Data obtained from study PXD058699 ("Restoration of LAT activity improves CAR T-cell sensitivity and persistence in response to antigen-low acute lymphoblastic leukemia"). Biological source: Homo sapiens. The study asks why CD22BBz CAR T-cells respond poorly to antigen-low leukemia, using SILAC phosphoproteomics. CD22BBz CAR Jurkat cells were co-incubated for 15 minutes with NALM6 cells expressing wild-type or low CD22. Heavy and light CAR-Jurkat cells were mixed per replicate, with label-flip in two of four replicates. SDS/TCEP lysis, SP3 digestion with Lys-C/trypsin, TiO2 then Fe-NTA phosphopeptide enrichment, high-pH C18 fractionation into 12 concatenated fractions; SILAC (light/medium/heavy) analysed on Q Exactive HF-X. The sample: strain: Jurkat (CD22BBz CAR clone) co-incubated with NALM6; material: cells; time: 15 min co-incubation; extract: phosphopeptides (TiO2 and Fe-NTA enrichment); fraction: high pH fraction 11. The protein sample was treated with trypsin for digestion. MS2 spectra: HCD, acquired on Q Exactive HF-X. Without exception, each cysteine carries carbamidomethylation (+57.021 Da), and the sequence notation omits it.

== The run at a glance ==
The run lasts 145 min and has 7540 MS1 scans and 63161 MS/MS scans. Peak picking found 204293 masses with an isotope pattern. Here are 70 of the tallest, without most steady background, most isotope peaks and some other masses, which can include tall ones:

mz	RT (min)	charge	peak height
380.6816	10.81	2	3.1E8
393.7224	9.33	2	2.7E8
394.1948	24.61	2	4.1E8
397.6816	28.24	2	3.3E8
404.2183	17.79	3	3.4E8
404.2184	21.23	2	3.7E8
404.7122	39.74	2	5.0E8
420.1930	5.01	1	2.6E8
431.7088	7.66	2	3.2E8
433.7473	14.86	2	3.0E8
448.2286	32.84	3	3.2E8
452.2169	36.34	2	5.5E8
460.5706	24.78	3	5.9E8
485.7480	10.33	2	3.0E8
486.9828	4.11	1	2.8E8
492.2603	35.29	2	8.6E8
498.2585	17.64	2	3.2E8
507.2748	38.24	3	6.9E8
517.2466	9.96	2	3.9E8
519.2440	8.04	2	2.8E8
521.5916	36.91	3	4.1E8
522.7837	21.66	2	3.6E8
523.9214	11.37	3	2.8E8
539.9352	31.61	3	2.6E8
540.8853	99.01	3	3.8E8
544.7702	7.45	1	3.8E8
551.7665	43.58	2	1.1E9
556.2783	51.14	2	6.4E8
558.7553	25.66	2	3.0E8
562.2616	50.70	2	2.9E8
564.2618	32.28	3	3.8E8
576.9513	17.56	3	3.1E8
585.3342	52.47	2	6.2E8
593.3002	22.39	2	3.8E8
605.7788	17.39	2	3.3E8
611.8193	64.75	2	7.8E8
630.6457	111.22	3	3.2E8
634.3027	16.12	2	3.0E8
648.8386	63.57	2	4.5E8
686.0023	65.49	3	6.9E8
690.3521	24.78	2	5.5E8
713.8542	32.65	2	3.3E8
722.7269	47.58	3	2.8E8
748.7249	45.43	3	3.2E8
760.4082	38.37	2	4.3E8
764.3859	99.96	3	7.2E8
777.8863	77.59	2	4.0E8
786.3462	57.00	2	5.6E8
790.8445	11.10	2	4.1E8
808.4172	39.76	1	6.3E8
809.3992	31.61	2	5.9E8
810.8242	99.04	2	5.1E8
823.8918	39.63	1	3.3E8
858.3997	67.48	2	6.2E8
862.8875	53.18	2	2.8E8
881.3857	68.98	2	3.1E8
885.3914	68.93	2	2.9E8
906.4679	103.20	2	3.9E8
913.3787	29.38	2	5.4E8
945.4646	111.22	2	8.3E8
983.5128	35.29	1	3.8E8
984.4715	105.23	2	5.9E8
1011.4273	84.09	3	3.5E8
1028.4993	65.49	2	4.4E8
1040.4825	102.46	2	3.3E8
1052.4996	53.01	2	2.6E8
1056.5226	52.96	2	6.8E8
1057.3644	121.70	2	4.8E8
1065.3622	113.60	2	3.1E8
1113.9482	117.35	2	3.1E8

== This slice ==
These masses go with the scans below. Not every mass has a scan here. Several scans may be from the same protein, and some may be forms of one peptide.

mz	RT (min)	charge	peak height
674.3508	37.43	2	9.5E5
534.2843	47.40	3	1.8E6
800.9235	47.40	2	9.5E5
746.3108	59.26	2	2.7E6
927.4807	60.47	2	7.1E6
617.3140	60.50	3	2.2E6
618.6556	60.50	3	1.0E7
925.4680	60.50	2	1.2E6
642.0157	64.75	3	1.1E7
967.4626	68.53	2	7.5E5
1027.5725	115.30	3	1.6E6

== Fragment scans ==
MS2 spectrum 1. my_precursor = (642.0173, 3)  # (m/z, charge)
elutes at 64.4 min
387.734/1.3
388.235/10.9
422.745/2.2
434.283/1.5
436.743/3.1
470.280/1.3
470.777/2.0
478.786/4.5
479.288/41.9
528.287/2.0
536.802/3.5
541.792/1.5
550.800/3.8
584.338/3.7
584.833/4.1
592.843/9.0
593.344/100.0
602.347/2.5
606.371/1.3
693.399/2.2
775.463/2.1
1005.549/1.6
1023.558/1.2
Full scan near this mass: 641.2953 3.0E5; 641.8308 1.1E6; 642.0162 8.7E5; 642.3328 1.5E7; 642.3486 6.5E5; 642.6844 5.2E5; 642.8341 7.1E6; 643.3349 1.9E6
Fragment matches: -
Proposed peptide: no peptide assigned

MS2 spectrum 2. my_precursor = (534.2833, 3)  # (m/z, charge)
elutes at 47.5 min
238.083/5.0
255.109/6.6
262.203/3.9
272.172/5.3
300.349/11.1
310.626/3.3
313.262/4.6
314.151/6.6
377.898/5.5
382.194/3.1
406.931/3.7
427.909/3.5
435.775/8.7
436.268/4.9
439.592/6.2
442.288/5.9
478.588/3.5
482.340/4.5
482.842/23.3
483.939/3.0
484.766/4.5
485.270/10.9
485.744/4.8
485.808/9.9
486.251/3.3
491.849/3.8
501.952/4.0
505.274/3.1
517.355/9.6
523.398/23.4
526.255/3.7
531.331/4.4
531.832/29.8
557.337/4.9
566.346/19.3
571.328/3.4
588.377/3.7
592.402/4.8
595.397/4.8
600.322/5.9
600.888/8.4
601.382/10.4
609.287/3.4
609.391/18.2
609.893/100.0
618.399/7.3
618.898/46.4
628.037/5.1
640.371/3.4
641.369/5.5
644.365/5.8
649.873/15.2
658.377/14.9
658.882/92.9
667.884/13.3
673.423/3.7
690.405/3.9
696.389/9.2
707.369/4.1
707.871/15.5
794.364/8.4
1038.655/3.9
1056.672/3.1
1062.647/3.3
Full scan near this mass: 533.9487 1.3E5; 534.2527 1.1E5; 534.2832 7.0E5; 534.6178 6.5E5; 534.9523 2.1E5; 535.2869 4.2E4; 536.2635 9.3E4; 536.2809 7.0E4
Fragment matches:
313.262 → y2 +K[Label:2H(4)]R[Label:13C(6)]
523.398 → y4 +PL
262.203 → y4 2+
690.405 → y5 +S[Phospho]
1062.647 → y8 +PLR[Label:13C(6)]
531.832 → y8 2+
707.871 → y11 2+ +GQS[Phospho]
505.274 → y12 3+ +V
482.842 → y8-H3PO4 2+
566.346 → y9-H3PO4 2+
658.882 → y11-H3PO4 2+
Proposed peptide: SVGQS[Phospho]PLR[Label:13C(6)]S[Phospho]PLK[Label:2H(4)]R[Label:13C(6)]
Confidence: 99%

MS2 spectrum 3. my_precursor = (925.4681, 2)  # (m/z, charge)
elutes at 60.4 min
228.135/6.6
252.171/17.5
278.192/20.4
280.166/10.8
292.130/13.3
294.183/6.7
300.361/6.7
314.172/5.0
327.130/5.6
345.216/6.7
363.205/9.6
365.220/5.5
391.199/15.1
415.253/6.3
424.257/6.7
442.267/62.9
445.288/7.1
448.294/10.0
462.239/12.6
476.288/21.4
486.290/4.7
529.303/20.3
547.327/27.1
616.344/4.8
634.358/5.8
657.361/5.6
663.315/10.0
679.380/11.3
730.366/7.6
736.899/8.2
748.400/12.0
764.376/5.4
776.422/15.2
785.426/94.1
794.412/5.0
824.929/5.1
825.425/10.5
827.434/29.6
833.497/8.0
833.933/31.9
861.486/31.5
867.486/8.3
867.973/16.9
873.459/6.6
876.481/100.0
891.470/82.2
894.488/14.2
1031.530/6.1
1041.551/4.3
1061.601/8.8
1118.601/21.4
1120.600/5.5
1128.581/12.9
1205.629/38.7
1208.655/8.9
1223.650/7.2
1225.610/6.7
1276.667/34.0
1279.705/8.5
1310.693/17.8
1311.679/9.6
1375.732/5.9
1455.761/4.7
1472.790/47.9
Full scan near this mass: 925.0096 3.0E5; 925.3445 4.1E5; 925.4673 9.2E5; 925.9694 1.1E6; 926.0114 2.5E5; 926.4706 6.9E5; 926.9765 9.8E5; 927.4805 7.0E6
Fragment matches:
345.216 → y3 +PTK
442.267 → y4 +P
529.303 → y5 +S
657.361 → y6 +Q
794.412 → y7 +H
891.470 → y8 +P
1118.601 → y11 +GGI
1205.629 → y12 +S
1276.667 → y13 +A
1375.732 → y14 +V
1472.790 → y15 +P
736.899 → y15 2+
785.426 → y16 2+ +P
424.257 → y4-H2O
873.459 → y8-H2O
1455.761 → y15-NH3
776.422 → y16-H2O 2+
280.166 → b3-H3PO4
476.288 → b5-H3PO4
547.327 → b6-H3PO4
634.358 → b7-H3PO4
748.400 → b9-H3PO4
861.486 → b10-H3PO4
1223.650 → b13-H3PO4
1310.693 → b14-H3PO4
876.481 → prec-H3PO4 2+
228.135 → int GGI
294.183 → int PPV
365.220 → int PPVA
Proposed peptide: LS[Phospho]PPVASGGIPHQSPPTK
Confidence: 99%

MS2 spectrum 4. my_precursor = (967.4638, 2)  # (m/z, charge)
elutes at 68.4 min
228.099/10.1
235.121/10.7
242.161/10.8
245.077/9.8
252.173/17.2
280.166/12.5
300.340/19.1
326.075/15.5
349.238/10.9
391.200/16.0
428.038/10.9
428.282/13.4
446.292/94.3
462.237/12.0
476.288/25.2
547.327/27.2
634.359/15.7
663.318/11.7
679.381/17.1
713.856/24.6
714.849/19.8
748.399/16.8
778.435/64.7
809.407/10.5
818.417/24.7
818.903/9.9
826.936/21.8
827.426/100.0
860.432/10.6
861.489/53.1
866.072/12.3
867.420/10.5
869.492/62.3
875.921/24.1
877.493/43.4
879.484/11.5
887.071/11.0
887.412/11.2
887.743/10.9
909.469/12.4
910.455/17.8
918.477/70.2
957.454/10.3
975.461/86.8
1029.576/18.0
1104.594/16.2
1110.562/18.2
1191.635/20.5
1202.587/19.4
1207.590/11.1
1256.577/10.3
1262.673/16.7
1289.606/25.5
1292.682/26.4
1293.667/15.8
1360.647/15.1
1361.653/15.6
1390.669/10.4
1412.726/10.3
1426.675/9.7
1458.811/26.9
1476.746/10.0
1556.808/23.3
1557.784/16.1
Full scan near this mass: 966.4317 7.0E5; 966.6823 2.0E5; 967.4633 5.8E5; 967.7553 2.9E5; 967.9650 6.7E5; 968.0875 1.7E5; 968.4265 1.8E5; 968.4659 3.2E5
Relative to scan 3, the neutral mass is about 83.99 Da heavier. Moved by the same mass: scan 3's y8 to 975.461, y11 to 1202.587, y12 to 1289.606, y13 to 1360.647, y15 to 1556.808.
Fragment matches:
349.238 → y3 +PTK[Label:2H(4)]
446.292 → y4 +P
975.461 → y8
1202.587 → y11 +GGI
1289.606 → y12 +S
1360.647 → y13 +A
1556.808 → y15 +PV
827.426 → y16 2+ +P
428.282 → y4-H2O
877.493 → y8-H3PO4
957.454 → y8-H2O
1104.594 → y11-H3PO4
1191.635 → y12-H3PO4
1262.673 → y13-H3PO4
1458.811 → y15-H3PO4
778.435 → y16-H3PO4 2+
818.417 → y16-H2O 2+
818.903 → y16-NH3 2+
280.166 → b3-H3PO4
476.288 → b5-H3PO4
547.327 → b6-H3PO4
634.359 → b7-H3PO4
748.399 → b9-H3PO4
861.489 → b10-H3PO4
1390.669 → b14-H3PO4
918.477 → prec-H3PO4 2+
235.121 → int PH
1361.653 → y13 M+1
Proposed peptide: LS[Phospho]PPVASGGIPHQS[Phospho]PPTK[Label:2H(4)]
Confidence: 99%

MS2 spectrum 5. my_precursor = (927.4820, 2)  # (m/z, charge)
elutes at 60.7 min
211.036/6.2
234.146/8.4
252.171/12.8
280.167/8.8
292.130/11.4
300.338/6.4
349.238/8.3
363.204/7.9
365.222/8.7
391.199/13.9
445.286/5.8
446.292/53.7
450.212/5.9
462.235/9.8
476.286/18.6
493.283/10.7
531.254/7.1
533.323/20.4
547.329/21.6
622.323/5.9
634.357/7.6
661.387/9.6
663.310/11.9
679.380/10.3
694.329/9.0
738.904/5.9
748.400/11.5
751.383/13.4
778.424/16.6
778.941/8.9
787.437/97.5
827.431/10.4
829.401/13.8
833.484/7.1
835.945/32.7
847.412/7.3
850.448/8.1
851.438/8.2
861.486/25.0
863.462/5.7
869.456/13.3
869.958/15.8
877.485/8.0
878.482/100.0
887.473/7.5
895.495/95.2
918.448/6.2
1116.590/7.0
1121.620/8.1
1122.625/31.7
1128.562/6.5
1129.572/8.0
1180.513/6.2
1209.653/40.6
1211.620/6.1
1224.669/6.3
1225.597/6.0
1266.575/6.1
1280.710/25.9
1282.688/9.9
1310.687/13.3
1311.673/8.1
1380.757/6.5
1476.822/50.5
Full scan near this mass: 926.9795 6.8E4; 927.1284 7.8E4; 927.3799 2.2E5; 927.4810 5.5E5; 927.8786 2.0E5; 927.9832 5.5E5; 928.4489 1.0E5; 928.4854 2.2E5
Relative to scan 4, the neutral mass is about 79.96 Da lighter. The peaks in common include scan 4's y3 and y4. Shifted by that mass, divided by the ion's charge: that scan's y8 to 895.495, y11 to 1122.625, y12 to 1209.653, y15 to 1476.822, y16 2+ to 787.437.
Fragment matches:
349.238 → y3 +PTK[Label:2H(4)]
446.292 → y4 +P
533.323 → y5 +S
661.387 → y6 +Q
895.495 → y8 +PH
1122.625 → y11 +GGI
1209.653 → y12 +S
1476.822 → y15 +PVA
738.904 → y15 2+
787.437 → y16 2+ +P
877.485 → y8-H2O
778.424 → y16-H2O 2+
280.167 → b3-H3PO4
476.286 → b5-H3PO4
547.329 → b6-H3PO4
634.357 → b7-H3PO4
748.400 → b9-H3PO4
861.486 → b10-H3PO4
1310.687 → b14-H3PO4
878.482 → prec-H3PO4 2+
365.222 → int PPVA
450.212 → int PHQS
Proposed peptide: LS[Phospho]PPVASGGIPHQSPPTK[Label:2H(4)]
Confidence: 99%

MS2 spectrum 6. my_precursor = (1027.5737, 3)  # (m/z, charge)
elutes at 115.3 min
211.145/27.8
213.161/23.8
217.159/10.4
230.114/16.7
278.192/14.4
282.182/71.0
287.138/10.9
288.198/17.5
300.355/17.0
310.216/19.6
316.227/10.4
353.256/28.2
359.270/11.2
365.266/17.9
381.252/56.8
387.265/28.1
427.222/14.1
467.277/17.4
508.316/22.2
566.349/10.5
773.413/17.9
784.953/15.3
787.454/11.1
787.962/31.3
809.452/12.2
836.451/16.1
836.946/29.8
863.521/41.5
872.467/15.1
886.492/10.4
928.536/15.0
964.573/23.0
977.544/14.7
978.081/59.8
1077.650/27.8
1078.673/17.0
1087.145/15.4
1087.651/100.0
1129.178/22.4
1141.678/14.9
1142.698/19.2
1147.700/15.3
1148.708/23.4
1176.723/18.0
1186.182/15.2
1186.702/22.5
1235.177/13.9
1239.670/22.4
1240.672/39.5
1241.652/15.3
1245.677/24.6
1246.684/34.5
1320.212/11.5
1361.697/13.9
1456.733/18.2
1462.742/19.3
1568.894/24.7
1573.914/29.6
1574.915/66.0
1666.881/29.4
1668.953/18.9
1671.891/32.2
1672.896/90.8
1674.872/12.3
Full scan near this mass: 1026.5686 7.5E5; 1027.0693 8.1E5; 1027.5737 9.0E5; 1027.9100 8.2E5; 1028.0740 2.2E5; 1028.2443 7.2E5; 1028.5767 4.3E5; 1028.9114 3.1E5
Fragment matches:
467.277 → y4
566.349 → y5 +V
863.521 → y8 +PSI
964.573 → y9 +T
1077.650 → y10 +L
1176.723 → y11 +V
1668.953 → y15
1087.651 → y20 2+
1235.177 → y22 2+ +NT[Phospho]
1320.212 → y24 2+ +GI
213.161 → b2 +VL
1129.178 → y21-H3PO4 2+
1186.182 → y22-H3PO4 2+
809.452 → b8-H3PO4
287.138 → int TQG
310.216 → int PVL
Proposed peptide: VLTQGINT[Phospho]PPVLVHNQLVLTPSIVTTNK[Label:2H(4)]
Confidence: 90%

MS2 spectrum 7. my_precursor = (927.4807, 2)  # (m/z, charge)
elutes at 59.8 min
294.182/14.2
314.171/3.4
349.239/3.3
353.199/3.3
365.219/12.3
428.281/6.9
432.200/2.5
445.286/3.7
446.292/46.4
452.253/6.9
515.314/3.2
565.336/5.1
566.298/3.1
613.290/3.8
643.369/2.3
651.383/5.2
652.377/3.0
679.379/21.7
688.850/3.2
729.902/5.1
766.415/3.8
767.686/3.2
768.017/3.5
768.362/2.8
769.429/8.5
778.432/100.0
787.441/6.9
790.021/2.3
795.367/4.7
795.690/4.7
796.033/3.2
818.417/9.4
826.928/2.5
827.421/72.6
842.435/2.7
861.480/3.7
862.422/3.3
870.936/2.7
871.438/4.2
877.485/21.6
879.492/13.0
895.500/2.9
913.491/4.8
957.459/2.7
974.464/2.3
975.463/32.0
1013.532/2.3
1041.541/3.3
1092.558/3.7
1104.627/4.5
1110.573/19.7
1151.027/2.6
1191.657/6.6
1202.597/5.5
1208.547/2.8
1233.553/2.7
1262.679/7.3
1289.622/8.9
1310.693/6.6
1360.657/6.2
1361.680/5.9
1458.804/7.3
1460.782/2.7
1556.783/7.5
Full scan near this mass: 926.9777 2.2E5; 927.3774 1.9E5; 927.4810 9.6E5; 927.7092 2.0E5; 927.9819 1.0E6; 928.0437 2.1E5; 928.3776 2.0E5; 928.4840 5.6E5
Compared with scan 4, this peptide measures about 79.97 Da lighter. Recurring here: that scan's y3, y4, y8, y11, y12, y13, y15 and y16 2+.
Fragment matches:
349.239 → y3 +PTK[Label:2H(4)]
446.292 → y4 +P
613.290 → y5 +S[Phospho]
975.463 → y8 +PHQ
1202.597 → y11 +GGI
1289.622 → y12 +S
1360.657 → y13 +A
1556.783 → y15 +PV
827.421 → y16 2+ +P
870.936 → y17 2+ +S
565.336 → b6
766.415 → b9 +SGG
879.492 → b10 +I
428.281 → y4-H2O
515.314 → y5-H3PO4
643.369 → y6-H3PO4
877.485 → y8-H3PO4
957.459 → y8-H2O
1262.679 → y13-H3PO4
1458.804 → y15-H3PO4
729.902 → y15-H3PO4 2+
778.432 → y16-H3PO4 2+
818.417 → y16-H2O 2+
862.422 → y17-NH3 2+
861.480 → b10-H2O
1310.693 → b14-H3PO4
294.182 → int PPV
365.219 → int PPVA
452.253 → int PPVAS
871.438 → y17 2+ M+1
Proposed peptide: LSPPVASGGIPHQS[Phospho]PPTK[Label:2H(4)]
Confidence: 99%

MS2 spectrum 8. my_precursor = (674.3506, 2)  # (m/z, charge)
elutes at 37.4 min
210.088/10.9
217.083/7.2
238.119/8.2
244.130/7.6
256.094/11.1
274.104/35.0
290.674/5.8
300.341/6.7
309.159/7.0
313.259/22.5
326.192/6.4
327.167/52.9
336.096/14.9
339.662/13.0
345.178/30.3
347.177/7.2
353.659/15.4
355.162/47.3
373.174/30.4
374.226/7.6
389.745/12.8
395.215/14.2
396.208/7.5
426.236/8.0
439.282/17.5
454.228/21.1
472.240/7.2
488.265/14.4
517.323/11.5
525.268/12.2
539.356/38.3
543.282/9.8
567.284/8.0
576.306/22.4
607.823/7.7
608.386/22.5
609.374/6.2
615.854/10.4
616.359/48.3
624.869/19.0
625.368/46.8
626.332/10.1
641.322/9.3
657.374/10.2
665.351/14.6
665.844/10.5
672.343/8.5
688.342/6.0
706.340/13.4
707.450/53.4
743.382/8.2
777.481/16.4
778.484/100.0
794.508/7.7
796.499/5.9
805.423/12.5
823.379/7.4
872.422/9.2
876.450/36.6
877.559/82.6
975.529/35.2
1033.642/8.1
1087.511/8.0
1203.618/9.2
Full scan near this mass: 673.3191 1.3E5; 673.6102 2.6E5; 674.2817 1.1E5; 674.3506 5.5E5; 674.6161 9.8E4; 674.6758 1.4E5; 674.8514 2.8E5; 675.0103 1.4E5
Fragment matches: -
Proposed peptide: unknown

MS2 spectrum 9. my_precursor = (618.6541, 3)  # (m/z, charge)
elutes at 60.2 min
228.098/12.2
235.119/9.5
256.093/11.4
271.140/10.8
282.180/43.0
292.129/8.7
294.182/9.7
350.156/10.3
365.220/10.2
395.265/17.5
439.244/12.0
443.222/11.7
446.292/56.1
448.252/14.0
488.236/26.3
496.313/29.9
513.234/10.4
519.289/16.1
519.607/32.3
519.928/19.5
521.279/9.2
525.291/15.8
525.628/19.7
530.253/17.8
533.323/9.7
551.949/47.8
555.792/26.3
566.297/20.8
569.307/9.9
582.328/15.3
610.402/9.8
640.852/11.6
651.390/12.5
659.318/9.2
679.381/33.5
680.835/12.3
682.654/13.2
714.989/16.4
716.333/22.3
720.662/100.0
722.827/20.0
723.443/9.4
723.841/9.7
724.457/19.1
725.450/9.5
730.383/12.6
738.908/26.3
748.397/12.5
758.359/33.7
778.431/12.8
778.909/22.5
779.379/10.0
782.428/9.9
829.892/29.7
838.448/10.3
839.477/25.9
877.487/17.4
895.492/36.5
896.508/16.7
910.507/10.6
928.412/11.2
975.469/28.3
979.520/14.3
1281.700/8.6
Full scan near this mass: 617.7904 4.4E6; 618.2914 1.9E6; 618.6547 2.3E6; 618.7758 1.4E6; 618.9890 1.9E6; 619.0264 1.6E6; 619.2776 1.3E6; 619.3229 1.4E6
The same neutral mass as scan 5, in a different charge state. Shared peaks include that scan's y4, y5, y8 and y15 2+.
Fragment matches:
446.292 → y4
533.323 → y5 +S
895.492 → y8 +PHQ
448.252 → y8 2+
640.852 → y13 2+
738.908 → y15 2+ +PV
525.291 → y16 3+ +P
877.487 → y8-H2O
439.244 → y8-H2O 2+
778.431 → y16-H2O 2+
748.397 → b9-H3PO4
525.628 → y16 3+ M+1
Proposed peptide: LS[Phospho]PPVASGGIPHQSPPTK[Label:2H(4)]
Confidence: 55%
Competing matches: LSPPVAS[Phospho]GGIPHQSPPTK[Label:2H(4)] - 25%
Localization is not certain.

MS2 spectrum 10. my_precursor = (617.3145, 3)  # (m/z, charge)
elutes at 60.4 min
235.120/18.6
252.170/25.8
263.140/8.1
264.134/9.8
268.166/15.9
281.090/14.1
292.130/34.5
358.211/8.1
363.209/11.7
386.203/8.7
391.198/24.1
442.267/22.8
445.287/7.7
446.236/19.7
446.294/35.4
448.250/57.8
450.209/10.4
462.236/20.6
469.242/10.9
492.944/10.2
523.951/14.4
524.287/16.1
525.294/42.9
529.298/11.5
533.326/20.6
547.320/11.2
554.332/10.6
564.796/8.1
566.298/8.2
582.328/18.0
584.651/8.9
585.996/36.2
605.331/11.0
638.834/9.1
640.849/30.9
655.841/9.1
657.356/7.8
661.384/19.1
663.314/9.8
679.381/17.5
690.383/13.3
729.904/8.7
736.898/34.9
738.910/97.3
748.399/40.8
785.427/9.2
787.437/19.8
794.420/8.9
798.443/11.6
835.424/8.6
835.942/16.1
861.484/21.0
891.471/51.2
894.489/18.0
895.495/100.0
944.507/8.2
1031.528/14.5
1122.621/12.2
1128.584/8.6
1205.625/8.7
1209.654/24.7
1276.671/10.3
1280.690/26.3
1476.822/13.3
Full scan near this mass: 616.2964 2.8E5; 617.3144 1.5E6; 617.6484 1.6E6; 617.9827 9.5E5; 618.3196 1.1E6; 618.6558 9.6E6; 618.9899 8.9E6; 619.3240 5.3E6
The same neutral mass as scan 3, at another charge and at about the same time. Shared peaks include that scan's y5, y6, y7, y8, y12, y13, y15 2+ and y16 2+.
Fragment matches:
442.267 → y4
529.298 → y5 +S
657.356 → y6 +Q
794.420 → y7 +H
891.471 → y8 +P
446.236 → y8 2+
1205.625 → y12
1276.671 → y13 +A
638.834 → y13 2+
736.898 → y15 2+ +PV
785.427 → y16 2+ +P
523.951 → y16 3+
281.090 → b2 +LS[Phospho]
547.320 → b6-H3PO4
748.399 → b9-H3PO4
861.484 → b10-H3PO4
655.841 → b14-H3PO4 2+
584.651 → prec-H3PO4 3+
268.166 → int PVA
450.209 → int PHQS
469.242 → int PVASGG
524.287 → y16 3+ M+1
Proposed peptide: LS[Phospho]PPVASGGIPHQSPPTK
Confidence: 99%

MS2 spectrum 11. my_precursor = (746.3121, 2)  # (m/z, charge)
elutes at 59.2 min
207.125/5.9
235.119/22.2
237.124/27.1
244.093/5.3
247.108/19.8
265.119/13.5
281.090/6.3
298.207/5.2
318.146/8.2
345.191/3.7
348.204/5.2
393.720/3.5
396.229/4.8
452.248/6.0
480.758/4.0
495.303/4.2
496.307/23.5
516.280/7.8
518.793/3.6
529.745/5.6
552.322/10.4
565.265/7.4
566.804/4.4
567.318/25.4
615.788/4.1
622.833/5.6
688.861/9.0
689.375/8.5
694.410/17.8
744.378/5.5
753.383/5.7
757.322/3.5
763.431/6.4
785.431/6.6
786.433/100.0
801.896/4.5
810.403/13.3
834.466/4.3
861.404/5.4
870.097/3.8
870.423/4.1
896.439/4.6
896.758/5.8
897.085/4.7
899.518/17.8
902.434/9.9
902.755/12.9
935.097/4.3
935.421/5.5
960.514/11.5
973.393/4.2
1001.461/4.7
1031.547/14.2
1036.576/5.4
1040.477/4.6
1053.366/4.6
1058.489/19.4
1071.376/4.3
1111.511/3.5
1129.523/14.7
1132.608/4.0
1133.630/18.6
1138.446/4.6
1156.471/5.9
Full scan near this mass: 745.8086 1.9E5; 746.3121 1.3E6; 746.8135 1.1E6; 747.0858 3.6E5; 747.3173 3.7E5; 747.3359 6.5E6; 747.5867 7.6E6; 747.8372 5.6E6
Fragment matches:
298.207 → y2 +FK[Label:2H(4)]
496.307 → y4 +PT
694.410 → y6 +PT
861.404 → y7 +S[Phospho]
1156.471 → y10 +GS[Phospho]A
265.119 → b2 +YT
763.431 → y7-H3PO4
834.466 → y8-H3PO4
1001.461 → y9-H3PO4
1058.489 → y10-H3PO4
1138.446 → y10-H2O
529.745 → y10-H3PO4 2+
1129.523 → y11-H3PO4
565.265 → y11-H3PO4 2+
615.788 → y12-H3PO4 2+
247.108 → b2-H2O
318.146 → b3-H2O
237.124 → a2
Proposed peptide: YTAGS[Phospho]AS[Phospho]PTPTFK[Label:2H(4)]
Confidence: 99%

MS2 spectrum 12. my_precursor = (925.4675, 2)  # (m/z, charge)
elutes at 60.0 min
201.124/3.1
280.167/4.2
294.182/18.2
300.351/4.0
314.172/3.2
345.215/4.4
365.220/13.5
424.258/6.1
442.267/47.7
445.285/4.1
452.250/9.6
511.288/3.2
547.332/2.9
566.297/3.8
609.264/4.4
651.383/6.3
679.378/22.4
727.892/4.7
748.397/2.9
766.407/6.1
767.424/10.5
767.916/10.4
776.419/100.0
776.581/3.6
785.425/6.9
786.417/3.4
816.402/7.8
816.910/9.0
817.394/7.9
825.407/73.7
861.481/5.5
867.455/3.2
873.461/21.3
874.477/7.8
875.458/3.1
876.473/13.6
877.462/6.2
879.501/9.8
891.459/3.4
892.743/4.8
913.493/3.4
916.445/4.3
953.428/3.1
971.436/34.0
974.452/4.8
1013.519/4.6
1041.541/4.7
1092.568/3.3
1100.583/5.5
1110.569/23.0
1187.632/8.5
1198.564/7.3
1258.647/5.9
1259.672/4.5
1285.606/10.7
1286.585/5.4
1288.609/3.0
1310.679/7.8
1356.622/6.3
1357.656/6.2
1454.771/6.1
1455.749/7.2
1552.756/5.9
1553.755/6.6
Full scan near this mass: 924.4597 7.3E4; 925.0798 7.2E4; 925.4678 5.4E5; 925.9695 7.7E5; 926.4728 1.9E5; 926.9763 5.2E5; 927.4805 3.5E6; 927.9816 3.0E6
Against scan 7, this peptide measures about 4.03 Da lighter. The peaks in common include that scan's b9 and b10. Moved by the same mass: that scan's y3 to 345.215, y4 to 442.267, y5 to 609.264, y8 to 971.436, y11 to 1198.564.
Fragment matches:
345.215 → y3 +PTK
442.267 → y4 +P
609.264 → y5 +S[Phospho]
971.436 → y8 +PHQ
1198.564 → y11 +GGI
1285.606 → y12 +S
1356.622 → y13 +A
1552.756 → y15 +PV
825.407 → y16 2+ +P
201.124 → b2 +LS
766.407 → b9
879.501 → b10 +I
424.258 → y4-H2O
511.288 → y5-H3PO4
873.461 → y8-H3PO4
953.428 → y8-H2O
1100.583 → y11-H3PO4
1187.632 → y12-H3PO4
1258.647 → y13-H3PO4
1454.771 → y15-H3PO4
727.892 → y15-H3PO4 2+
816.402 → y16-H2O 2+
280.167 → b3-H2O
547.332 → b6-H2O
748.397 → b9-H2O
861.481 → b10-H2O
1310.679 → b14-H3PO4
876.473 → prec-H3PO4 2+
294.182 → int PPV
365.220 → int PPVA
452.250 → int PPVAS
816.910 → y16-H2O 2+ M+1
1553.755 → y15 M+1
Proposed peptide: LSPPVASGGIPHQS[Phospho]PPTK
Confidence: 99%

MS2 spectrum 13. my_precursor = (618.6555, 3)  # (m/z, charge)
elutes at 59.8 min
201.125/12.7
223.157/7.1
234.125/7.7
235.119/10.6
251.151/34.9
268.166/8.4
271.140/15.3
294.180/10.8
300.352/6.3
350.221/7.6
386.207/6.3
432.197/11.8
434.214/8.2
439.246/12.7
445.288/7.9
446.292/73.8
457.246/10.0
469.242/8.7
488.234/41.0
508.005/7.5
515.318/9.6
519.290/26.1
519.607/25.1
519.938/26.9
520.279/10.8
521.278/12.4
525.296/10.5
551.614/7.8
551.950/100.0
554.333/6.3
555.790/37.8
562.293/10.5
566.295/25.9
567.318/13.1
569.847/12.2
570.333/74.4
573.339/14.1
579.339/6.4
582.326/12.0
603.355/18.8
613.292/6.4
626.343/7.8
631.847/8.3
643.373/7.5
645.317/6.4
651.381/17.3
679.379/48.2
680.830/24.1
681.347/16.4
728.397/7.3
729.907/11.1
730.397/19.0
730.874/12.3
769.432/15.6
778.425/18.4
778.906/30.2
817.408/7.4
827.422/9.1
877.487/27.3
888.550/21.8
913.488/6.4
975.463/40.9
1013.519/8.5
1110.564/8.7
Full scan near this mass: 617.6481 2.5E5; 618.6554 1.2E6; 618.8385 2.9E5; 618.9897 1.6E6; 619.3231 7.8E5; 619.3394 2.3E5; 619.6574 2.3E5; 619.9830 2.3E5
Same neutral mass as scan 7, in a different charge state and at about the same time. The peaks in common include scan 7's y4, y5, y8 and y16 2+.
Fragment matches:
446.292 → y4
613.292 → y5 +S[Phospho]
975.463 → y8 +PHQ
488.234 → y8 2+
645.317 → y12 2+
680.830 → y13 2+ +A
778.906 → y15 2+ +PV
827.422 → y16 2+ +P
551.950 → y16 3+
201.125 → b2 +LS
515.318 → y5-H3PO4
643.373 → y6-H3PO4
877.487 → y8-H3PO4
439.246 → y8-H3PO4 2+
631.847 → y13-H3PO4 2+
729.907 → y15-H3PO4 2+
778.425 → y16-H3PO4 2+
268.166 → int PVA
294.180 → int PPV
469.242 → int PVASGG
Proposed peptide: LSPPVASGGIPHQS[Phospho]PPTK[Label:2H(4)]
Confidence: 90%

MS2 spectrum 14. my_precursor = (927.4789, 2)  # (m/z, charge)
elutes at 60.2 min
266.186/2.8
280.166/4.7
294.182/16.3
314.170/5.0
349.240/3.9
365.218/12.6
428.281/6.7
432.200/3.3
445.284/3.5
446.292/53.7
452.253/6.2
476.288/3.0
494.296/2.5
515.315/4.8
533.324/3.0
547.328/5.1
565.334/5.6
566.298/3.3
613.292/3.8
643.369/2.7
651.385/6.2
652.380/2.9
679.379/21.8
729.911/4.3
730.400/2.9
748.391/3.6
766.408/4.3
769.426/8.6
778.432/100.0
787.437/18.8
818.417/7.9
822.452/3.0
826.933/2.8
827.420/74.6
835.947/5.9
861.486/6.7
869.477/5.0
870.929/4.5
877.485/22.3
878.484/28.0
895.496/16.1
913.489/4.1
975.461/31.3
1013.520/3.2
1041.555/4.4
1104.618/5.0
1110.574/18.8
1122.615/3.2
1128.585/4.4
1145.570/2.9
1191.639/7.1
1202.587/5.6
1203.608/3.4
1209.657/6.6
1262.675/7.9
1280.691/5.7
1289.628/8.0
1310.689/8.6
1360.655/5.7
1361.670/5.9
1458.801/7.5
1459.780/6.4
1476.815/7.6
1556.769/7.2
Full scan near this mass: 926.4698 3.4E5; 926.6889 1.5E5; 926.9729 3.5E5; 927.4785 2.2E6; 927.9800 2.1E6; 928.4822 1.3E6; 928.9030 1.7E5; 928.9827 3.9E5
The same neutral mass as scan 13, at another charge and at about the same time. Recurring here: scan 13's y4, y5, y8 and y16 2+.
Fragment matches:
349.240 → y3 +PTK[Label:2H(4)]
446.292 → y4 +P
613.292 → y5 +S[Phospho]
975.461 → y8 +PHQ
1145.570 → y10 +GI
1202.587 → y11 +G
1289.628 → y12 +S
1360.655 → y13 +A
1556.769 → y15 +PV
827.420 → y16 2+ +P
870.929 → y17 2+ +S
494.296 → b5
565.334 → b6 +A
766.408 → b9 +SGG
428.281 → y4-H2O
515.315 → y5-H3PO4
643.369 → y6-H3PO4
877.485 → y8-H3PO4
1104.618 → y11-H3PO4
1191.639 → y12-H3PO4
1262.675 → y13-H3PO4
1458.801 → y15-H3PO4
729.911 → y15-H3PO4 2+
778.432 → y16-H3PO4 2+
818.417 → y16-H2O 2+
280.166 → b3-H2O
476.288 → b5-H2O
547.328 → b6-H2O
748.391 → b9-H2O
861.486 → b10-H2O
1310.689 → b14-H3PO4
878.484 → prec-H3PO4 2+
294.182 → int PPV
365.218 → int PPVA
452.253 → int PPVAS
Proposed peptide: LSPPVASGGIPHQS[Phospho]PPTK[Label:2H(4)]
Confidence: 99%

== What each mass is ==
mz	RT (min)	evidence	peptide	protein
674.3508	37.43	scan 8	unknown	-
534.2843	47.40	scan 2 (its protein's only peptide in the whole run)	SVGQS[Phospho]PLR[Label:13C(6)]S[Phospho]PLK[Label:2H(4)]R[Label:13C(6)]	BLTP1 (rests on one peptide)
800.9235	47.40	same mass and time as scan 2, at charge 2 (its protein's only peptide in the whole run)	SVGQS[Phospho]PLR[Label:13C(6)]S[Phospho]PLK[Label:2H(4)]R[Label:13C(6)]	BLTP1 (rests on one peptide)
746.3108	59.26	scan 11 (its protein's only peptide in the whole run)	YTAGS[Phospho]AS[Phospho]PTPTFK[Label:2H(4)]	BLTP1 (rests on one peptide)
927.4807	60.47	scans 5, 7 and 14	LSPPVASGGIPHQS[Phospho]PPTK[Label:2H(4)]	SPEN
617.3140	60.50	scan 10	LS[Phospho]PPVASGGIPHQSPPTK	SPEN
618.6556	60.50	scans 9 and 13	LSPPVASGGIPHQS[Phospho]PPTK[Label:2H(4)]	SPEN
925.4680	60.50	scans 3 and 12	LSPPVASGGIPHQS[Phospho]PPTK	SPEN
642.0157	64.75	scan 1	unknown	-
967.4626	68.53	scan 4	LS[Phospho]PPVASGGIPHQS[Phospho]PPTK[Label:2H(4)]	SPEN
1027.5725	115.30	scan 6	VLTQGINT[Phospho]PPVLVHNQLVLTPSIVTTNK[Label:2H(4)]	SPEN

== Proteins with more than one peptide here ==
- Scans 2 and 11: 2 peptides of Bridge-like lipid transfer protein family member 1 (BLTP1, Q2LD37). These scans cover residues 1297-1309 and 2597-2609 of its 5005 residues.
- Scans 3, 4, 5, 6, 7, 10, 12, 13 and 14: 2 peptides of Msx2-interacting protein (SPEN, Q96T58). These scans cover residues 2480-2497 and 2931-2958 of its 3664 residues. Scan 9 may belong here too.